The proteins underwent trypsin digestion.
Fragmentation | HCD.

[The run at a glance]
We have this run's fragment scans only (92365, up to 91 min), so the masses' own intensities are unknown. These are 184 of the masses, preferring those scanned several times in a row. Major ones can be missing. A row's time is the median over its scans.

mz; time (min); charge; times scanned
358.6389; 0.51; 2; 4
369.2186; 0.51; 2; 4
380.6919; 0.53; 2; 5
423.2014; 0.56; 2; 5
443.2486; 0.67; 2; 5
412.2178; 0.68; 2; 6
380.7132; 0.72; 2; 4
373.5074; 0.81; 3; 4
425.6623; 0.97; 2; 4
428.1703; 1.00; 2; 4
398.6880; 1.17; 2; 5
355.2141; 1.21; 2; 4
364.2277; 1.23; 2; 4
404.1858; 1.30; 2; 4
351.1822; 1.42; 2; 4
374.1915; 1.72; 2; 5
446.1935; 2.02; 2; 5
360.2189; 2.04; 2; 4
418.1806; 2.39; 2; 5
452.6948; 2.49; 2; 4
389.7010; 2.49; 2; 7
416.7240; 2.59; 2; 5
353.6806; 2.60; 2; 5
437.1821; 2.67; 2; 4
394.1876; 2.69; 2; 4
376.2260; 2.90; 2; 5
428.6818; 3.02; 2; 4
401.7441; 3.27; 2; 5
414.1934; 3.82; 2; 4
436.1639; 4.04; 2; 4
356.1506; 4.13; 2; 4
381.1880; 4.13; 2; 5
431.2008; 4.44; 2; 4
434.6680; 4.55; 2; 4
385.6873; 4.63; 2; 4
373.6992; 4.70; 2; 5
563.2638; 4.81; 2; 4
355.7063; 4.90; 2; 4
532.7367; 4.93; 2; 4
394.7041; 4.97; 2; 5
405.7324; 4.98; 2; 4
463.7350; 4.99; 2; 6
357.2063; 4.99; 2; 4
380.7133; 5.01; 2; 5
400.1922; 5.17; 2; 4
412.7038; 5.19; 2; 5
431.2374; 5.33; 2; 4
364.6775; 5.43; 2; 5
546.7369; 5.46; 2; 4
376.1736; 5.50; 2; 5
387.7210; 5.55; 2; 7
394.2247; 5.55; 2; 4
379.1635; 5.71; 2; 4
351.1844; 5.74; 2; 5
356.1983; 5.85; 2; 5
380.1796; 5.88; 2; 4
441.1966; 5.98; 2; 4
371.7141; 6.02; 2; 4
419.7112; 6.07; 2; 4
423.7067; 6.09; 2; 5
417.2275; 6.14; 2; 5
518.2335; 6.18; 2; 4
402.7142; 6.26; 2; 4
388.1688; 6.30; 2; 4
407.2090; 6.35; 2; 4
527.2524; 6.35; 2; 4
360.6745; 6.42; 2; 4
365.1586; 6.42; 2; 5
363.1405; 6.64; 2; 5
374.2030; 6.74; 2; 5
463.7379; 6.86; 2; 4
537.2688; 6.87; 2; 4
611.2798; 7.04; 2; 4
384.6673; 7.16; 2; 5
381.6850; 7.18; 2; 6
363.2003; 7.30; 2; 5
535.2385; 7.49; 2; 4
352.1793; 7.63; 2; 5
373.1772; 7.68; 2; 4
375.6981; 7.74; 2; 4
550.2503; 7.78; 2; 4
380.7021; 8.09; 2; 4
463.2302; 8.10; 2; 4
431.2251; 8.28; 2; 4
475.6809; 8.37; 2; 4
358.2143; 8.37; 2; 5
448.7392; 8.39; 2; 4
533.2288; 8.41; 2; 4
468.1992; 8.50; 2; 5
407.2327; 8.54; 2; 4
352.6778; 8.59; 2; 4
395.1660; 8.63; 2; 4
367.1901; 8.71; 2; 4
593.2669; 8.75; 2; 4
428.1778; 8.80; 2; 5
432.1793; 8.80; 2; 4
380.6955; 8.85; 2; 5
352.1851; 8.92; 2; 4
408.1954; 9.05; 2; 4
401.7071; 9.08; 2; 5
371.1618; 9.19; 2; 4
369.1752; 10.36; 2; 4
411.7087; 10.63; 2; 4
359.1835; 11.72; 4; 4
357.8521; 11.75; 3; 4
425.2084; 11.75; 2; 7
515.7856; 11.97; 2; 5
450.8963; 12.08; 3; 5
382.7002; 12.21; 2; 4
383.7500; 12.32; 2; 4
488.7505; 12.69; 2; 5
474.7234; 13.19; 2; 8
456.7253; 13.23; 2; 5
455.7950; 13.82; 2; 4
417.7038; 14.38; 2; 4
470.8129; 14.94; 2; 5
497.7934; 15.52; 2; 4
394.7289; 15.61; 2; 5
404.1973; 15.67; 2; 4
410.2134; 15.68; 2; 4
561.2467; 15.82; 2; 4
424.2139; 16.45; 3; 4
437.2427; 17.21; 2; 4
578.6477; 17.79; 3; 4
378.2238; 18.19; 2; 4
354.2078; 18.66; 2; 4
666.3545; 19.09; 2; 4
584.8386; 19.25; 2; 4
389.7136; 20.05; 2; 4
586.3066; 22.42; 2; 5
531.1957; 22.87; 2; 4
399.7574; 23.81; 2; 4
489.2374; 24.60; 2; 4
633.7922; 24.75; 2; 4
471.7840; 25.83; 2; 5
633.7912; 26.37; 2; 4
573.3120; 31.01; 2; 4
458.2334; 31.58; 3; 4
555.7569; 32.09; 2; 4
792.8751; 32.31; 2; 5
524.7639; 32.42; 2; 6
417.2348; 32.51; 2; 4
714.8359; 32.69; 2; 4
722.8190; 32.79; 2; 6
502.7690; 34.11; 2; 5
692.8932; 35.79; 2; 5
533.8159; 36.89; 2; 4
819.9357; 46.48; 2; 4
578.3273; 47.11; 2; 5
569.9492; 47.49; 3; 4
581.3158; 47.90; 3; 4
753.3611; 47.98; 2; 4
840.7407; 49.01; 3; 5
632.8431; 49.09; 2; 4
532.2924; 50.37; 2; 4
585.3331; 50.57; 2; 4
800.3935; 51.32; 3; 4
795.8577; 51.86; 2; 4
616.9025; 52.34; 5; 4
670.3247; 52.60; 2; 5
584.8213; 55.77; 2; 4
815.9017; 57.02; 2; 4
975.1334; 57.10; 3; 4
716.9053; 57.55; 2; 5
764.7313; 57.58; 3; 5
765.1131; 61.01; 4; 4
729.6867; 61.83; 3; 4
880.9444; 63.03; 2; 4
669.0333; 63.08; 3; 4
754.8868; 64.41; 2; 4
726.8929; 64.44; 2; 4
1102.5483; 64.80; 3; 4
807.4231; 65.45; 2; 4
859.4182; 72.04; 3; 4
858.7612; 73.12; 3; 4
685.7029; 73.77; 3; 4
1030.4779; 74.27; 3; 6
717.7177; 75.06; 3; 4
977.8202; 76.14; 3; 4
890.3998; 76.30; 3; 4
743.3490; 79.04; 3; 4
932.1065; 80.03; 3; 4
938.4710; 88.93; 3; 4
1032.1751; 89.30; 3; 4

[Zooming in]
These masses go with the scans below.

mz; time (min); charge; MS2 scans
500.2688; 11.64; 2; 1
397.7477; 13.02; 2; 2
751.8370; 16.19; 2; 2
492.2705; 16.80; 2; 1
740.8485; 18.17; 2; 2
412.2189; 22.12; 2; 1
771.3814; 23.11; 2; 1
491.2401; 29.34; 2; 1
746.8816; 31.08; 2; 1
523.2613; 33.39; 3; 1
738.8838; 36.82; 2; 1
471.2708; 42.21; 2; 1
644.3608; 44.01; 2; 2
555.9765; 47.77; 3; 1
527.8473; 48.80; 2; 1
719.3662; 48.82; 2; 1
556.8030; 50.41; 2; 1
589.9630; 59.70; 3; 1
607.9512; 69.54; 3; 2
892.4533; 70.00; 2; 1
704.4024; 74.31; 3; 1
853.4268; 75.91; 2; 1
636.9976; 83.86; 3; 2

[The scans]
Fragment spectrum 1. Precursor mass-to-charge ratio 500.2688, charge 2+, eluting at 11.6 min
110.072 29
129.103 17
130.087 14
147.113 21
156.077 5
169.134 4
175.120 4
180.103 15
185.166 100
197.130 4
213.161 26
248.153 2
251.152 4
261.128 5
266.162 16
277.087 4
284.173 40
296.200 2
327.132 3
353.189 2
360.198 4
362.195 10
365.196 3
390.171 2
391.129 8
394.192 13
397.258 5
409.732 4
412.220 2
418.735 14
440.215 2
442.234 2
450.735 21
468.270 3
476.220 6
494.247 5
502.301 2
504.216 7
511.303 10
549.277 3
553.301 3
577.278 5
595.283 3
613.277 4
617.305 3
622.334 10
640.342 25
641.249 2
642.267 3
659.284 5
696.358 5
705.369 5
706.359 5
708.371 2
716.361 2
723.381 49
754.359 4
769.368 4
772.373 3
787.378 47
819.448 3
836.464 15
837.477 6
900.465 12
Peak annotations: 147.113 y1+ +K | 284.173 y2+ +H | 397.258 y3+ +I | 511.303 y4+ +N | 640.342 y5+ +E | 787.378 y6+ +M(+15.99) | 394.192 y6++ | 900.465 y7+ +L | 450.735 y7++ | 213.161 b2+ +VL | 360.198 b3+ +M(+15.99) | 716.361 b6+ +ENI | 129.103 y1-H2O+ | 130.087 y1-NH3+ | 266.162 y2-H2O+ | 622.334 y5-H2O+ | 723.381 y6-CH4SO+ | 769.368 y6-H2O+ | 362.195 y6-CH4SO++ | 836.464 y7-CH4SO+ | 418.735 y7-CH4SO++ | 296.200 b3-CH4SO+ | 185.166 a2+ | 468.270 precursor-CH4SO++ | 251.152 int IH | 261.128 int LM(+15.99) | 277.087 int M(+15.99)E | 365.196 int NIH | 390.171 int LM(+15.99)E | 391.129 int M(+15.99)EN | 504.216 int LM(+15.99)EN | 110.072 H immonium
Putative IDs:
1. VLM(+15.99)ENIHK (99%)

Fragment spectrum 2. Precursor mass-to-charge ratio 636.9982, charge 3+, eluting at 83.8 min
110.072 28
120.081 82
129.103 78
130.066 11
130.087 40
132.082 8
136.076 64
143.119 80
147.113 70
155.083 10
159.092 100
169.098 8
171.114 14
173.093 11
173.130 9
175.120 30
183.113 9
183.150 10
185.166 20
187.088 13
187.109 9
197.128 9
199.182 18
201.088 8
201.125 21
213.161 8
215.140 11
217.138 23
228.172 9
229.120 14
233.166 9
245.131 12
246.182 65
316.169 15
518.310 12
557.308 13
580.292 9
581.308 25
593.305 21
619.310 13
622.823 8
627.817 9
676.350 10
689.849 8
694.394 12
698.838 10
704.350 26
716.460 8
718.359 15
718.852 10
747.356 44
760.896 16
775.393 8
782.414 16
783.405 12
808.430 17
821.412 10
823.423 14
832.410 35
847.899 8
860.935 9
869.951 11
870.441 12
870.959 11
Peak annotations: nothing assigned
Putative IDs: no reliable match

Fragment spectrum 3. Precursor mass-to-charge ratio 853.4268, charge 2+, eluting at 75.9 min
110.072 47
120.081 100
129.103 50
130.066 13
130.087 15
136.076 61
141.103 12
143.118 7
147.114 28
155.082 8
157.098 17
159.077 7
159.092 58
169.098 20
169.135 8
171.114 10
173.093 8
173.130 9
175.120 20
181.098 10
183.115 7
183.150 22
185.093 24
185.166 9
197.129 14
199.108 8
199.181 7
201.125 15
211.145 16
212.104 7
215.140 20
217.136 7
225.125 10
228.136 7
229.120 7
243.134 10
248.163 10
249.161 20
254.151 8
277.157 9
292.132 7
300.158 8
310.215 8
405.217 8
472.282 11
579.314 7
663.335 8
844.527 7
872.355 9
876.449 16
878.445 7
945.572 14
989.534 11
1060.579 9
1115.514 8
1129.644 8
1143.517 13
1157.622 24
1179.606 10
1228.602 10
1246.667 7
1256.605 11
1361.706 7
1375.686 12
Peak annotations: 147.114 y1+ +K | 844.527 y8+ | 945.572 y9+ +T | 1246.667 y11+ +DW | 1361.706 y12+ +D | 159.077 b2+ +GT | 129.103 y1-H2O+ | 130.087 y1-NH3+ | 159.092 W immonium
Putative IDs:
1. GTWDDWTVEVTGLVK (90%)

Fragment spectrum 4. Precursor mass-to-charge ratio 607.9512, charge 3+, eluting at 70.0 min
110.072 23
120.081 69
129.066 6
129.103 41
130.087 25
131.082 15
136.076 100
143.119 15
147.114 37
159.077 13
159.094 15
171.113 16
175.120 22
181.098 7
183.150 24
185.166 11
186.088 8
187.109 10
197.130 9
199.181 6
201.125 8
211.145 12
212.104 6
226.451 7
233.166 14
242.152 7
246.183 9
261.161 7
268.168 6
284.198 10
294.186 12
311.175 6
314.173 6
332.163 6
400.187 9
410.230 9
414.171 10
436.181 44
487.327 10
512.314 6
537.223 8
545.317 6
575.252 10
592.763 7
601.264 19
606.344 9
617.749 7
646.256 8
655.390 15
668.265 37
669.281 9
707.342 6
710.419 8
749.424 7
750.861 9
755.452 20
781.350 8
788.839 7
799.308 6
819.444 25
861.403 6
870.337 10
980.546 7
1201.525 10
Peak annotations: 147.114 y1+ +K | 246.183 y2+ +V | 487.327 y4+ +IQ | 749.424 y6+ +FD | 1201.525 y10+ | 601.264 y10++ | 707.342 y12++ +VI | 750.861 y13++ +S | 159.077 b2+ +TG | 129.103 y1-H2O+ | 130.087 y1-NH3+ | 592.763 y10-NH3++ | 131.082 a2+ | 120.081 F immonium | 136.076 Y immonium
Putative IDs:
1. TGYSVIPDAMFDIQVK and a calcium ion in place of two protons (+37.947 Da), position not fixed by the fragments (90%)

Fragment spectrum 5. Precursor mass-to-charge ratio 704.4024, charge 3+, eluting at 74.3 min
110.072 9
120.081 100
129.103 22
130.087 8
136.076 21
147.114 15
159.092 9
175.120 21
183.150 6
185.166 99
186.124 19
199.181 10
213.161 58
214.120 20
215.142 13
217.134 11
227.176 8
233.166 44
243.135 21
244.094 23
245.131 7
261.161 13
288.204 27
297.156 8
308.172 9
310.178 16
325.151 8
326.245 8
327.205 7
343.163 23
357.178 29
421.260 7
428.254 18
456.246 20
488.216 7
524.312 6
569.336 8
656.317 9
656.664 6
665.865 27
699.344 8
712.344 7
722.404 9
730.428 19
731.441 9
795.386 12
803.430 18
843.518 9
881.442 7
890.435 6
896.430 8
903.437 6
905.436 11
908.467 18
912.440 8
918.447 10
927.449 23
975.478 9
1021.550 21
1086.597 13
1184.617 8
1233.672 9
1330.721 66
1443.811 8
Peak annotations: 147.114 y1+ +K | 310.178 y2+ +Y | 730.428 y6+ | 843.518 y7+ +I | 1086.597 y9+ +NE | 1233.672 y10+ +F | 1330.721 y11+ +P | 665.865 y11++ | 1443.811 y12+ +L | 722.404 y12++ | 213.161 b2+ +VI | 326.245 b3+ +L | 569.336 b5+ +EN | 129.103 y1-H2O+ | 130.087 y1-NH3+ | 185.166 a2+ | 186.124 int NV-CO | 199.181 int IL-CO | 214.120 int NV | 215.142 int LE-CO | 217.134 int PF-CO | 227.176 int IL | 243.135 int LE | 244.094 int EN | 245.131 int PF | 308.172 int IGH | 325.151 int ENV-H2O | 327.205 int NVL | 343.163 int ENV | 357.178 int LEN | 421.260 int IGHL | 456.246 int LENV | 488.216 int PFNE | 110.072 H immonium | 120.081 F immonium | 136.076 Y immonium
Putative IDs:
1. VILENVLPFNEIGHLIYK (99%)

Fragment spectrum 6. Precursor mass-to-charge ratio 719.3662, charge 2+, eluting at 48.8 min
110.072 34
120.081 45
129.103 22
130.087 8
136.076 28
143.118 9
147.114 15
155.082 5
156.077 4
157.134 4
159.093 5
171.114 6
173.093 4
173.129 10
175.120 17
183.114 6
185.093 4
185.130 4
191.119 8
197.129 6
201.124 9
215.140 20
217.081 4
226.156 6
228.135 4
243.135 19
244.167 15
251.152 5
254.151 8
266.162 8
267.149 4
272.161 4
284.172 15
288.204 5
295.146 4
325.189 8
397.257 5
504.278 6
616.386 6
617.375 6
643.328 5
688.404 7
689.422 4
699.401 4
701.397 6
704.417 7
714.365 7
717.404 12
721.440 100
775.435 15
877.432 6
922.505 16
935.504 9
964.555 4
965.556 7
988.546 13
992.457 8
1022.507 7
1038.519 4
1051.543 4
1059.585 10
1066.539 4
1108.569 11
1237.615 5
Peak annotations: 175.120 y1+ +R | 288.204 y2+ +I | 504.278 y4+ +SE | 688.404 y6+ +AL | 775.435 y7+ +S | 922.505 y8+ +F | 1051.543 y9+ +E | 1108.569 y10+ +G | 1237.615 y11+ +E | 201.124 b2+ +LS | 183.114 b2-H2O+ | 173.129 a2+ | 254.151 int SAL-H2O | 272.161 int SAL | 120.081 F immonium
Putative IDs:
1. LSEGEFSALSEIR (99%)

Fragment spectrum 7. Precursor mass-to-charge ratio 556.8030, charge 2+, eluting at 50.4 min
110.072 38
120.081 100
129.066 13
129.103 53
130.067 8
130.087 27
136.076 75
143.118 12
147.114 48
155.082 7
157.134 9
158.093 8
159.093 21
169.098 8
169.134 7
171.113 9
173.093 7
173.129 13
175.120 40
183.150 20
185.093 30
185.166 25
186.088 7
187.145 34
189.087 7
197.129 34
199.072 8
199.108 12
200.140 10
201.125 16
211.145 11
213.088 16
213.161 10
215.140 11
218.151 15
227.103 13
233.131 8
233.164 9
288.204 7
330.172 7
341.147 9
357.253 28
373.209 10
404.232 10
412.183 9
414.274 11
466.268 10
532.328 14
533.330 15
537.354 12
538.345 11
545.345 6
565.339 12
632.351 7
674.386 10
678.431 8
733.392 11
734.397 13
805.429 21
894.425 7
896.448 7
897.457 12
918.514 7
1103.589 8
Peak annotations: 147.114 y1+ +K | 218.151 y2+ +A | 466.268 y4+ +TF | 565.339 y5+ +V | 129.103 y1-H2O+ | 130.087 y1-NH3+ | 200.140 y2-H2O+ | 201.125 y2-NH3+ | 199.072 b2-H2O+ | 189.087 a2+ | 120.081 F immonium
Putative IDs:
1. ESAFIVTFAK (99%)

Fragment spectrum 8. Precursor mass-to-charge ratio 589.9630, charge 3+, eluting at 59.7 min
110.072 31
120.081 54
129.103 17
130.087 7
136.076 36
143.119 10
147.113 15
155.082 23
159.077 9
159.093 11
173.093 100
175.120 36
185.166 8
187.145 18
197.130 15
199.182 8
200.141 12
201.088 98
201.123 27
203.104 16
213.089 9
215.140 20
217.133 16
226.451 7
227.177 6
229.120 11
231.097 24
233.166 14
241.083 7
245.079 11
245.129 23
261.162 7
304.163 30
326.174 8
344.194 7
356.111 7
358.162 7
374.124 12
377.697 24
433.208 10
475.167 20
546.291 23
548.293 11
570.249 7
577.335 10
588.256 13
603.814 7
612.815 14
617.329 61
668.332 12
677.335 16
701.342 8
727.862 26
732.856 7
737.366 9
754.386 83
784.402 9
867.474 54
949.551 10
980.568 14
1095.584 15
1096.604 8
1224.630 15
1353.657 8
Peak annotations: 175.120 y1+ +R | 304.163 y2+ +E | 433.208 y3+ +E | 546.291 y4+ +I | 617.329 y5+ +A | 754.386 y6+ +H | 377.697 y6++ | 867.474 y7+ +L | 980.568 y8+ +I | 1095.584 y9+ +D | 548.293 y9++ | 1224.630 y10+ +E | 612.815 y10++ | 1353.657 y11+ +E | 677.335 y11++ | 727.862 y12++ +T | 784.402 y13++ +L | 201.088 b2+ +AE | 732.856 b13++ | 737.366 y6-NH3+ | 603.814 y10-H2O++ | 173.093 a2+ | 187.145 int LT-CO | 197.130 int LT-H2O | 199.182 int IL-CO | 201.123 int DI-CO | 203.104 int TE-CO | 213.089 int TE-H2O | 215.140 int LT | 227.177 int IL | 229.120 int DI | 231.097 int TE | 245.079 int ED | 356.111 int EED-H2O | 358.162 int EDI | 374.124 int EED | 475.167 int TEED | 110.072 H immonium
Putative IDs:
1. AELTEEDILHAIEER (99%)

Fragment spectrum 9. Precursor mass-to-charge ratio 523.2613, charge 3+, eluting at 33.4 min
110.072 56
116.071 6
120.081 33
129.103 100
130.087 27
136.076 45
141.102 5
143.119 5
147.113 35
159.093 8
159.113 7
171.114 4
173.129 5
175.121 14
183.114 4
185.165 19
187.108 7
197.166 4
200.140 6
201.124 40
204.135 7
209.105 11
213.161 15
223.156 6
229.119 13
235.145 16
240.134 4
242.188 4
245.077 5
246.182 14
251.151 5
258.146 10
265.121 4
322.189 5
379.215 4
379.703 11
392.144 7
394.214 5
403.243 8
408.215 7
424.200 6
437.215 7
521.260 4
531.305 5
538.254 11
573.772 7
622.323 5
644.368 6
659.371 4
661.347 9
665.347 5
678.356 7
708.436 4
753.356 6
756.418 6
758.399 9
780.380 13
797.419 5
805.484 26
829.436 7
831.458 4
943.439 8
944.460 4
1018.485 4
Peak annotations: 147.113 y1+ +K | 622.323 y5+ | 753.356 y6+ +M | 1018.485 y9+ +GAH | 229.119 b2+ +DL | 437.215 b4+ +AH | 678.356 b7+ +IGA | 408.215 b8++ +H | 538.254 b10++ +ME | 573.772 b11++ +A | 129.103 y1-H2O+ | 130.087 y1-NH3+ | 258.146 y2-NH3+ | 943.439 y8-H2O+ | 797.419 b8-H2O+ | 201.124 a2+ | 322.189 int LAH | 110.072 H immonium | 120.081 F immonium
Putative IDs:
1. DLAHIGAHMEAFQK (99%)

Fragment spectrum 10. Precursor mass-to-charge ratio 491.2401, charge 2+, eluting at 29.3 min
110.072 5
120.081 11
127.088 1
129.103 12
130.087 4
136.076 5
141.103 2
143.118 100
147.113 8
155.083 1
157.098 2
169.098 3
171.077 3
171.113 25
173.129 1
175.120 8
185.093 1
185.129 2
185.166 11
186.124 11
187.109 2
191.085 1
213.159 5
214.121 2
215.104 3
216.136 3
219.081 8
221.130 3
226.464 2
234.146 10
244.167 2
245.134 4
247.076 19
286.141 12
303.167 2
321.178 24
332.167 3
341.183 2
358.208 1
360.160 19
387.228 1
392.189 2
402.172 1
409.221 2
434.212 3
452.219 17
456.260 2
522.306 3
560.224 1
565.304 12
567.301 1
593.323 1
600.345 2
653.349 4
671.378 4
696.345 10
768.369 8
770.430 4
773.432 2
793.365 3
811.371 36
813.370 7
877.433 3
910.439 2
Peak annotations: 147.113 y1+ +K | 234.146 y2+ +S | 321.178 y3+ +S | 452.219 y4+ +M | 565.304 y5+ +L | 696.345 y6+ +M | 811.371 y7+ +D | 910.439 y8+ +V | 171.113 b2+ +AV | 286.141 b3+ +D | 129.103 y1-H2O+ | 130.087 y1-NH3+ | 216.136 y2-H2O+ | 303.167 y3-H2O+ | 434.212 y4-H2O+ | 793.365 y7-H2O+ | 143.118 a2+ | 187.109 int VD-CO | 191.085 int MS-CO | 215.104 int VD | 219.081 int MS | 245.134 int ML | 247.076 int DM | 332.167 int LMS | 360.160 int DML
Putative IDs:
1. AVDMLMSSK (99%)

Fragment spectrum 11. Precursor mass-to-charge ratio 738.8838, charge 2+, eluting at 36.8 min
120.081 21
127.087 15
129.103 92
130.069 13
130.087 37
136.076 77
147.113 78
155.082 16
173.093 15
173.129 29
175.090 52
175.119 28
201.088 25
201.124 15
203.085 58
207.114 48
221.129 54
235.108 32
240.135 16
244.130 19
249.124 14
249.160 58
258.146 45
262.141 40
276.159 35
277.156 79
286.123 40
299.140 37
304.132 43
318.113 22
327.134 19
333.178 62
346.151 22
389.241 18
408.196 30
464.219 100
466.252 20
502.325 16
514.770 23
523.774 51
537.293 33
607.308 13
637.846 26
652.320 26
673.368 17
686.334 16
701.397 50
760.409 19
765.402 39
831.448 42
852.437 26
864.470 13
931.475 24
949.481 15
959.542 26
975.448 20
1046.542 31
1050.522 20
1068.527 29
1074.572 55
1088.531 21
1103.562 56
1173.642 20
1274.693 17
Peak annotations: 147.113 y1+ +K | 276.159 y2+ +E | 389.241 y3+ +L | 502.325 y4+ +L | 760.409 y6+ +EE | 831.448 y7+ +A | 959.542 y8+ +K | 1074.572 y9+ +D | 1173.642 y10+ +V | 1274.693 y11+ +T | 637.846 y11++ | 673.368 y12++ +A | 203.085 b2+ +MA | 304.132 b3+ +T | 975.448 b9+ | 1088.531 b10+ +L | 129.103 y1-H2O+ | 130.087 y1-NH3+ | 258.146 y2-H2O+ | 286.123 b3-H2O+ | 175.090 a2+
Putative IDs:
1. MATVDKAEELLEK (99%)

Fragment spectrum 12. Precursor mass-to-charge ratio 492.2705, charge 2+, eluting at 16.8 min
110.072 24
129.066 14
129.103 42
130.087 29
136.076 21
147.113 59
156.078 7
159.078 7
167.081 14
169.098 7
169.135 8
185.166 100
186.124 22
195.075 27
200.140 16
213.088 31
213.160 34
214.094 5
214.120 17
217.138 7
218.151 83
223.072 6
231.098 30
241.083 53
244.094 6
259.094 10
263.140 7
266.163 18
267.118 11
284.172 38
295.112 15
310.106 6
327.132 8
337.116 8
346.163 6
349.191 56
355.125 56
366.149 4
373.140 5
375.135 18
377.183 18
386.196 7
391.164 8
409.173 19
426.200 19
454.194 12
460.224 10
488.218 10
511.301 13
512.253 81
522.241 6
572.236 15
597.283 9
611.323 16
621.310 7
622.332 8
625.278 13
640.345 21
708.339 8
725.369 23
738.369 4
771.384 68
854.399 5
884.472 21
Compared with scan 1, the neutral mass is about 16.00 Da lighter. Shared peaks include that scan's b2+, y1+, y2+, y4+ and y5+. Shifted by that mass, divided by the ion's charge: that scan's y6+ to 771.384, y6++ to 386.196, y7+ to 884.472.
Peak annotations: 147.113 y1+ +K | 284.172 y2+ +H | 511.301 y4+ +NI | 640.345 y5+ +E | 771.384 y6+ +M | 386.196 y6++ | 884.472 y7+ +L | 213.160 b2+ +VL | 129.103 y1-H2O+ | 130.087 y1-NH3+ | 266.163 y2-H2O+ | 622.332 y5-H2O+ | 185.166 a2+ | 375.135 int MEN | 488.218 int LMEN | 110.072 H immonium
Putative IDs:
1. VLMENIHK (99%)

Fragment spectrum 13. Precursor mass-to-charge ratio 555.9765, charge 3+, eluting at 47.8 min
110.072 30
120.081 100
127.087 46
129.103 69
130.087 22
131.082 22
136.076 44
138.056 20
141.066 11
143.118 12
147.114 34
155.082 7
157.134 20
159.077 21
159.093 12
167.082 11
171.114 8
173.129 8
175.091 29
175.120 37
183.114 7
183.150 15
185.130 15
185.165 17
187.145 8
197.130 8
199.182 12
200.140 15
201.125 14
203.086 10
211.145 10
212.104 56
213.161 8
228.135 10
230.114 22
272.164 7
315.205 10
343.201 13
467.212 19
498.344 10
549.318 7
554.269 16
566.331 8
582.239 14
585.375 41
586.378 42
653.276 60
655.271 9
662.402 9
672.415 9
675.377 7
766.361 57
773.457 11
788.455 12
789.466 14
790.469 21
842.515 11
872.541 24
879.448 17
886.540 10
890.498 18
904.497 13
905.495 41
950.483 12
Peak annotations: 147.114 y1+ +K | 675.377 y7+ | 788.455 y8+ +I | 159.077 b2+ +AS | 230.114 b3+ +A | 129.103 y1-H2O+ | 130.087 y1-NH3+ | 343.201 y4-NH3+ | 141.066 b2-H2O+ | 212.104 b3-H2O+ | 131.082 a2+ | 110.072 H immonium
Putative IDs:
1. ASAGILDHIIVESGGVK (90%)

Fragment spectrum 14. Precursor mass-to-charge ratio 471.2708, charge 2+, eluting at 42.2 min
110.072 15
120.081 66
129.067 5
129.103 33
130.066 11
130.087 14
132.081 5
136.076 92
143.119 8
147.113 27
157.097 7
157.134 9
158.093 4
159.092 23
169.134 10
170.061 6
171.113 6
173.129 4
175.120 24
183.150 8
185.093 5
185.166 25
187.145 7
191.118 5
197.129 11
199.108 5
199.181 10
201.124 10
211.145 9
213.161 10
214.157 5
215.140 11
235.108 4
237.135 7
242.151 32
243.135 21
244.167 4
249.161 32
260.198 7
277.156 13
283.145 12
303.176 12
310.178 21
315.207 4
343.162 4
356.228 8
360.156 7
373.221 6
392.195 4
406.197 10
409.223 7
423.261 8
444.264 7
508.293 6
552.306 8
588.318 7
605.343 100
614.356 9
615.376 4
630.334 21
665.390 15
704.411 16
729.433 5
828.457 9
Peak annotations: 147.113 y1+ +K | 310.178 y2+ +Y | 423.261 y3+ +I | 552.306 y4+ +E | 665.390 y5+ +I | 828.457 y6+ +Y | 277.156 b2+ +LY | 129.103 y1-H2O+ | 130.087 y1-NH3+ | 614.356 b5-H2O+ | 249.161 a2+ | 406.197 int YIE | 136.076 Y immonium
Putative IDs:
1. LYIEIYK (95%)

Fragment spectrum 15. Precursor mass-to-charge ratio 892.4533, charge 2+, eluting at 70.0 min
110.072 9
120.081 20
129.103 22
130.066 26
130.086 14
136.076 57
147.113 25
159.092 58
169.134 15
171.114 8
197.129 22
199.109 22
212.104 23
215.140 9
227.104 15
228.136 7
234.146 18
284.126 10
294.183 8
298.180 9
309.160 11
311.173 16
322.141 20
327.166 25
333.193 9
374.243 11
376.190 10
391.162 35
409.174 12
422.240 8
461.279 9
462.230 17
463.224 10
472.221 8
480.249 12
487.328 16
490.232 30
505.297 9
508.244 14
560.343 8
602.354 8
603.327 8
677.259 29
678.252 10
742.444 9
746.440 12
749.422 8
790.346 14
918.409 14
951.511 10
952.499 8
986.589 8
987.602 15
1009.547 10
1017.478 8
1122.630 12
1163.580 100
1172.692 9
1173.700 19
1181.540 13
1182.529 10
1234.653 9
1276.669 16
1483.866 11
Against scan 4, this peptide measures about 37.94 Da lighter. Recurring here: scan 4's y1+, y4+ and y6+. Moved by the same mass: that scan's y10+ to 1163.580.
Peak annotations: 147.113 y1+ +K | 374.243 y3+ +QV | 487.328 y4+ +I | 602.354 y5+ +D | 749.422 y6+ +F | 951.511 y8+ +AM | 1163.580 y10+ +PD | 1276.669 y11+ +I | 322.141 b3+ +TGY | 409.174 b4+ +S | 508.244 b5+ +V | 129.103 y1-H2O+ | 130.086 y1-NH3+ | 391.162 b4-H2O+ | 490.232 b5-H2O+ | 1017.478 b10-H2O+ | 480.249 a5+ | 284.126 int PDA | 376.190 int FDI | 120.081 F immonium | 136.076 Y immonium
Putative IDs:
1. TGYSVIPDAMFDIQVK (99%)

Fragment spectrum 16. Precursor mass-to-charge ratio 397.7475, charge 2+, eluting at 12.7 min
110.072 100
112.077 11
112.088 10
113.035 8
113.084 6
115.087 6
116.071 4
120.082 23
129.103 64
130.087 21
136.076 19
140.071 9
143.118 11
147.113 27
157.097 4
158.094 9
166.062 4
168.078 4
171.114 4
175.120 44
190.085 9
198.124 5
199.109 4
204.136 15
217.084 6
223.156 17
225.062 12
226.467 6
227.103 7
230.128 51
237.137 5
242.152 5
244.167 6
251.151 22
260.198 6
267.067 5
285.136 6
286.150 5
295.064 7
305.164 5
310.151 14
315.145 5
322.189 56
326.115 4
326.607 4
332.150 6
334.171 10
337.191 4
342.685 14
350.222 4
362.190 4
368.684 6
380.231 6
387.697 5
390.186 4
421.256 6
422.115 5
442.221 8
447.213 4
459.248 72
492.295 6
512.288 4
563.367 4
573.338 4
Peak annotations: 147.113 y1+ +K | 204.136 y2+ +G | 251.151 b2+ +HL | 350.222 b3+ +V | 421.256 b4+ +A | 492.295 b5+ +A | 129.103 y1-H2O+ | 130.087 y1-NH3+ | 223.156 a2+ | 242.152 int VAA | 110.072 H immonium
Putative IDs:
1. HLVAAVGK (99%)

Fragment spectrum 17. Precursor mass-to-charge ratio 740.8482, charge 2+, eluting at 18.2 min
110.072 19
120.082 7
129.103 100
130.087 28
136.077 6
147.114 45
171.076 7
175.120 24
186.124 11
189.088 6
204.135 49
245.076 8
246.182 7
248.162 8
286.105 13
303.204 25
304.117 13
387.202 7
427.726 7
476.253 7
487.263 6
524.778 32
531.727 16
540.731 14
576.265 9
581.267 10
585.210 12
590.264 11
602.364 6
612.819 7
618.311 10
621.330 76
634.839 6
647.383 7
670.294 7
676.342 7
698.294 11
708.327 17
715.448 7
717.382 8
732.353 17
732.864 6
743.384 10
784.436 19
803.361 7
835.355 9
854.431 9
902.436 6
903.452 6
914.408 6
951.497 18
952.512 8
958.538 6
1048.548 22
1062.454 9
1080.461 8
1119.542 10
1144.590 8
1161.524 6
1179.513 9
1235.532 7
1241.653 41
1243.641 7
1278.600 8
Peak annotations: 147.114 y1+ +K | 246.182 y2+ +V | 618.311 y6+ | 717.382 y7+ +V | 854.431 y8+ +H | 427.726 y8++ | 951.497 y9+ +P | 476.253 y9++ | 1048.548 y10+ +P | 524.778 y10++ | 189.088 b2+ +ST | 304.117 b3+ +D | 1235.532 b12+ | 129.103 y1-H2O+ | 130.087 y1-NH3+ | 171.076 b2-H2O+ | 286.105 b3-H2O+ | 110.072 H immonium
Putative IDs:
1. STDEPPHVEGDAVK (99%)
Likely co-fragmented peptide: MSGGDHIHSGTVVGK, charge 2, m/z 741.36; its peaks: 204.135 y2+ | 303.204 y3+ | 585.210 b6+ | 698.294 b7+ | 784.436 y8+ | 835.355 b8+ | 1080.461 b11+ | 1278.600 b13+

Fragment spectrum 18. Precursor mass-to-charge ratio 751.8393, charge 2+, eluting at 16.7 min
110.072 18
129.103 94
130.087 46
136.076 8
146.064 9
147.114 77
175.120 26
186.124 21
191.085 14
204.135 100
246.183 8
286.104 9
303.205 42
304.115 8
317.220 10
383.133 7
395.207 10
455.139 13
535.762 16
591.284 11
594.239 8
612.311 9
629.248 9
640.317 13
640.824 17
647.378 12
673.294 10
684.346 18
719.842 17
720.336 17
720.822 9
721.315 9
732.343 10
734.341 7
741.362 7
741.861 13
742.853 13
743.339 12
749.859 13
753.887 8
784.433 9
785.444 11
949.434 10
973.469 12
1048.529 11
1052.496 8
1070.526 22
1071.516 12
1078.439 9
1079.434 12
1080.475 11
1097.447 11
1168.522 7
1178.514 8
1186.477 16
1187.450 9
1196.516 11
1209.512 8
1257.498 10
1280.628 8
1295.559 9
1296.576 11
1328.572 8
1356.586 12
Peak annotations: 147.114 y1+ +K | 246.183 y2+ +V | 317.220 y3+ +A | 973.469 y9+ | 1070.526 y10+ +P | 535.762 y10++ | 304.115 b3+ +STD | 1186.477 b11+ | 1257.498 b12+ +A | 629.248 b12++ | 1356.586 b13+ +V | 129.103 y1-H2O+ | 130.087 y1-NH3+ | 1052.496 y10-H2O+ | 591.284 y11-H2O++ | 1296.576 y12-H2O+ | 286.104 b3-H2O+ | 1328.572 a13+ | 743.339 precursor-NH3++ | 110.072 H immonium
Putative IDs:
1. STDEPPHVEGDAVK with a sodium ion in place of a proton (+21.982 Da); the site is not settled (40%)

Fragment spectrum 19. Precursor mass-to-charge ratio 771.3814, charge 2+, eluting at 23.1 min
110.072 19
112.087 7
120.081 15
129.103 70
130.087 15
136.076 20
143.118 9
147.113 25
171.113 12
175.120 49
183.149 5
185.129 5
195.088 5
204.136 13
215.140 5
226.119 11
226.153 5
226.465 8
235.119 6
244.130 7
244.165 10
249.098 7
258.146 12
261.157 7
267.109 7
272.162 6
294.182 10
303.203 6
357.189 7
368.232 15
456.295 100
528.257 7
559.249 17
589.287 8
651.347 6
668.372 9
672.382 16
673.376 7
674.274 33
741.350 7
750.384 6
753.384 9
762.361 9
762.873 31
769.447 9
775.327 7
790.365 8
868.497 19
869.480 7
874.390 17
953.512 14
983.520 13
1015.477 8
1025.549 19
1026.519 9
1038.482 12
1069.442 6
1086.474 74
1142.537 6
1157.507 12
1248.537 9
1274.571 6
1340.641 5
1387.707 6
Peak annotations: 175.120 y1+ +R | 456.295 y4+ +APL | 668.372 y6+ +PD | 868.497 y8+ +TV | 983.520 y9+ +D | 357.189 b3+ +RAE | 559.249 b5+ +SD | 674.274 b6+ +D | 775.327 b7+ +T | 874.390 b8+ +V | 1086.474 b10+ +PD | 1157.507 b11+ +A | 368.232 y3-NH3+ | 651.347 y6-NH3+ | 1069.442 b10-NH3+ | 762.873 precursor-NH3++ | 112.087 R-NH3 immonium
Putative IDs:
1. RAESDDTVPDAPLR (50%)
2. RAESDDTVPDAPIR (50%)
Leucine and isoleucine cannot be told apart here.

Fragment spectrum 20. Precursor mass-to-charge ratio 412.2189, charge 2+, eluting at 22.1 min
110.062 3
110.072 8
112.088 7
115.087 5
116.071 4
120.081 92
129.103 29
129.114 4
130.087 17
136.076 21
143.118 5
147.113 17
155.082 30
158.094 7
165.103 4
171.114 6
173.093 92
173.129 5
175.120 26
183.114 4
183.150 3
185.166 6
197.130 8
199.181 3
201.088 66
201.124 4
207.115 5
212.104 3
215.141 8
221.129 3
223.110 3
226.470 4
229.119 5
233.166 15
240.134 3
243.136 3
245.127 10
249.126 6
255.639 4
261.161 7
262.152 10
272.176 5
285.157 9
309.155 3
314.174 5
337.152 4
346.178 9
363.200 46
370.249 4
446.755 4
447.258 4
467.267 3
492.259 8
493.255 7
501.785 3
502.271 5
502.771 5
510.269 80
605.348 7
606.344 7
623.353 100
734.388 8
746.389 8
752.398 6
Peak annotations: 175.120 y1+ +R | 262.152 y2+ +S | 363.200 y3+ +T | 510.269 y4+ +F | 255.639 y4++ | 623.353 y5+ +L | 752.398 y6+ +E | 201.088 b2+ +AE | 314.174 b3+ +L | 158.094 y1-NH3+ | 245.127 y2-NH3+ | 346.178 y3-NH3+ | 492.259 y4-H2O+ | 605.348 y5-H2O+ | 734.388 y6-H2O+ | 173.093 a2+ | 215.141 int EL-CO | 221.129 int FT-CO | 233.166 int LF-CO | 243.136 int EL | 249.126 int FT | 261.161 int LF | 112.088 R-NH3 immonium | 120.081 F immonium | 129.114 R immonium
Putative IDs:
1. AELFTSR (95%)

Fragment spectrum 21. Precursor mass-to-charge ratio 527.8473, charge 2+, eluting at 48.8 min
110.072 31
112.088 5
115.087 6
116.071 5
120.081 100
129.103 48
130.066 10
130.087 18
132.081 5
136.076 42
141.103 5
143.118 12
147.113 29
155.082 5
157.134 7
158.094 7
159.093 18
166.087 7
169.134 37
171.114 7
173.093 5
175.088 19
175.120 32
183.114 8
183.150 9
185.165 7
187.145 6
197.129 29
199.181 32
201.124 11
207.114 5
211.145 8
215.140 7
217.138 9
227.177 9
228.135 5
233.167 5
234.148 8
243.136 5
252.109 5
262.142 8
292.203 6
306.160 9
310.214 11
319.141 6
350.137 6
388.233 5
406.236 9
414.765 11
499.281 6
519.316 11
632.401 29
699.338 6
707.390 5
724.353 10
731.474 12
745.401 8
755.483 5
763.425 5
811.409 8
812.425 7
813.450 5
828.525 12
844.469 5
Peak annotations: 147.113 y1+ +K | 234.148 y2+ +S | 406.236 y4+ +TA | 519.316 y5+ +I | 632.401 y6+ +I | 731.474 y7+ +V | 828.525 y8+ +P | 414.765 y8++ | 227.177 b2+ +LL | 129.103 y1-H2O+ | 130.087 y1-NH3+ | 199.181 a2+ | 310.214 int LPV
Putative IDs:
1. LLPVIITASK (99%)

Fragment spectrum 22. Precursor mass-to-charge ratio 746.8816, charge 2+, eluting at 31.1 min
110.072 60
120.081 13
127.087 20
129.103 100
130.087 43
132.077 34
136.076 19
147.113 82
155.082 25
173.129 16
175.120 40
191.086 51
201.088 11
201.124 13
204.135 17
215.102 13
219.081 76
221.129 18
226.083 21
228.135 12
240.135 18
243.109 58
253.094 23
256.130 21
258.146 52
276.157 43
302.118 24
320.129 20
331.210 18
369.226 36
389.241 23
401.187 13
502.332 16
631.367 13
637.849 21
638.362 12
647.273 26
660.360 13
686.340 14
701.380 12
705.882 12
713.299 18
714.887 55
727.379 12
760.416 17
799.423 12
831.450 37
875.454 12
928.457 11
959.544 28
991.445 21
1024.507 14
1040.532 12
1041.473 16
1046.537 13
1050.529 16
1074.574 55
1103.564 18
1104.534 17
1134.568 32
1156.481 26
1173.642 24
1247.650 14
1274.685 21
Against scan 11, the neutral mass is about 16.00 Da heavier. The peaks in common include scan 11's y3+, y6+, y7+, y8+, y9+, y10+, y11+ and y11++. Moved by the same mass: scan 11's b2+ to 219.081, b3+ to 320.129, b9+ to 991.445, b10+ to 1104.534.
Peak annotations: 147.113 y1+ +K | 276.157 y2+ +E | 389.241 y3+ +L | 631.367 y5+ +EL | 760.416 y6+ +E | 831.450 y7+ +A | 959.544 y8+ +K | 1074.574 y9+ +D | 1173.642 y10+ +V | 1274.685 y11+ +T | 637.849 y11++ | 219.081 b2+ +M(+15.99)A | 320.129 b3+ +T | 991.445 b9+ | 1104.534 b10+ +L | 129.103 y1-H2O+ | 130.087 y1-NH3+ | 258.146 y2-H2O+ | 155.082 b2-CH4SO+ | 256.130 b3-CH4SO+ | 302.118 b3-H2O+ | 401.187 b4-H2O+ | 1040.532 b10-CH4SO+ | 191.086 a2+ | 714.887 precursor-CH4SO++ | 173.129 int TV-CO | 201.088 int AE | 201.124 int TV | 215.102 int VD
Putative IDs:
1. M(+15.99)ATVDKAEELLEK (99%)

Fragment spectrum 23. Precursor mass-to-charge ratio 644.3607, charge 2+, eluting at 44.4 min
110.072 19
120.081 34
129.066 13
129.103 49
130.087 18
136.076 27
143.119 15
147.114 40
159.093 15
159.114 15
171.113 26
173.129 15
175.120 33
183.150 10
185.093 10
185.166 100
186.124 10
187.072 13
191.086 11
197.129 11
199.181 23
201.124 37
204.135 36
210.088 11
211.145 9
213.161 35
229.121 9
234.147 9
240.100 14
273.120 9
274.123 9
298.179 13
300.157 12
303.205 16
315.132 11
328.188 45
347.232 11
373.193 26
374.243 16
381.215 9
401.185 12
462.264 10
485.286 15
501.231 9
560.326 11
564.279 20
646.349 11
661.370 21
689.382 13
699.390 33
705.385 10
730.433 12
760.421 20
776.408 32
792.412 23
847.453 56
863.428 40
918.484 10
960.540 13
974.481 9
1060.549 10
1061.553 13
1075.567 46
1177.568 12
Peak annotations: 147.114 y1+ +K | 347.232 y3+ +TV | 760.421 y7+ | 847.453 y8+ +S | 960.540 y9+ +I | 1075.567 y10+ +D | 213.161 b2+ +LV | 328.188 b3+ +D | 129.103 y1-H2O+ | 130.087 y1-NH3+ | 185.166 a2+ | 273.120 int SGQ
Putative IDs:
1. LVDISGQLDTVK (99%)

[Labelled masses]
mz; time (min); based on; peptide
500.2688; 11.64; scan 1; VLM(+15.99)ENIHK
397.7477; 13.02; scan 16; HLVAAVGK
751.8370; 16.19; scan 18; STDEPPHVEGDAVK, carrying a sodium ion in place of a proton (+21.982 Da) at an undetermined site (only a guess)
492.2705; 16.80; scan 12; VLMENIHK
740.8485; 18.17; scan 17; STDEPPHVEGDAVK
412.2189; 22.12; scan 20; AELFTSR
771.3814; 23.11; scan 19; RAESDDTVPDAPLR (I or L uncertain)
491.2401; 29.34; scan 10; AVDMLMSSK
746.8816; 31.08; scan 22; M(+15.99)ATVDKAEELLEK
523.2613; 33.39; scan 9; DLAHIGAHMEAFQK
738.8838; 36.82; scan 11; MATVDKAEELLEK
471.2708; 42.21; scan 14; LYIEIYK
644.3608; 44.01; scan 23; LVDISGQLDTVK
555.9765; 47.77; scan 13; ASAGILDHIIVESGGVK
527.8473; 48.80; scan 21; LLPVIITASK
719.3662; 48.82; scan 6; LSEGEFSALSEIR
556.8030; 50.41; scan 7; ESAFIVTFAK
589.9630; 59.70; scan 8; AELTEEDILHAIEER
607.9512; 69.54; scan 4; TGYSVIPDAMFDIQVK with a calcium ion in place of two protons (+37.947 Da) (unlocalised)
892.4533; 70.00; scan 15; TGYSVIPDAMFDIQVK
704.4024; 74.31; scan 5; VILENVLPFNEIGHLIYK
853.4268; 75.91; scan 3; GTWDDWTVEVTGLVK
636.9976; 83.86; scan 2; unknown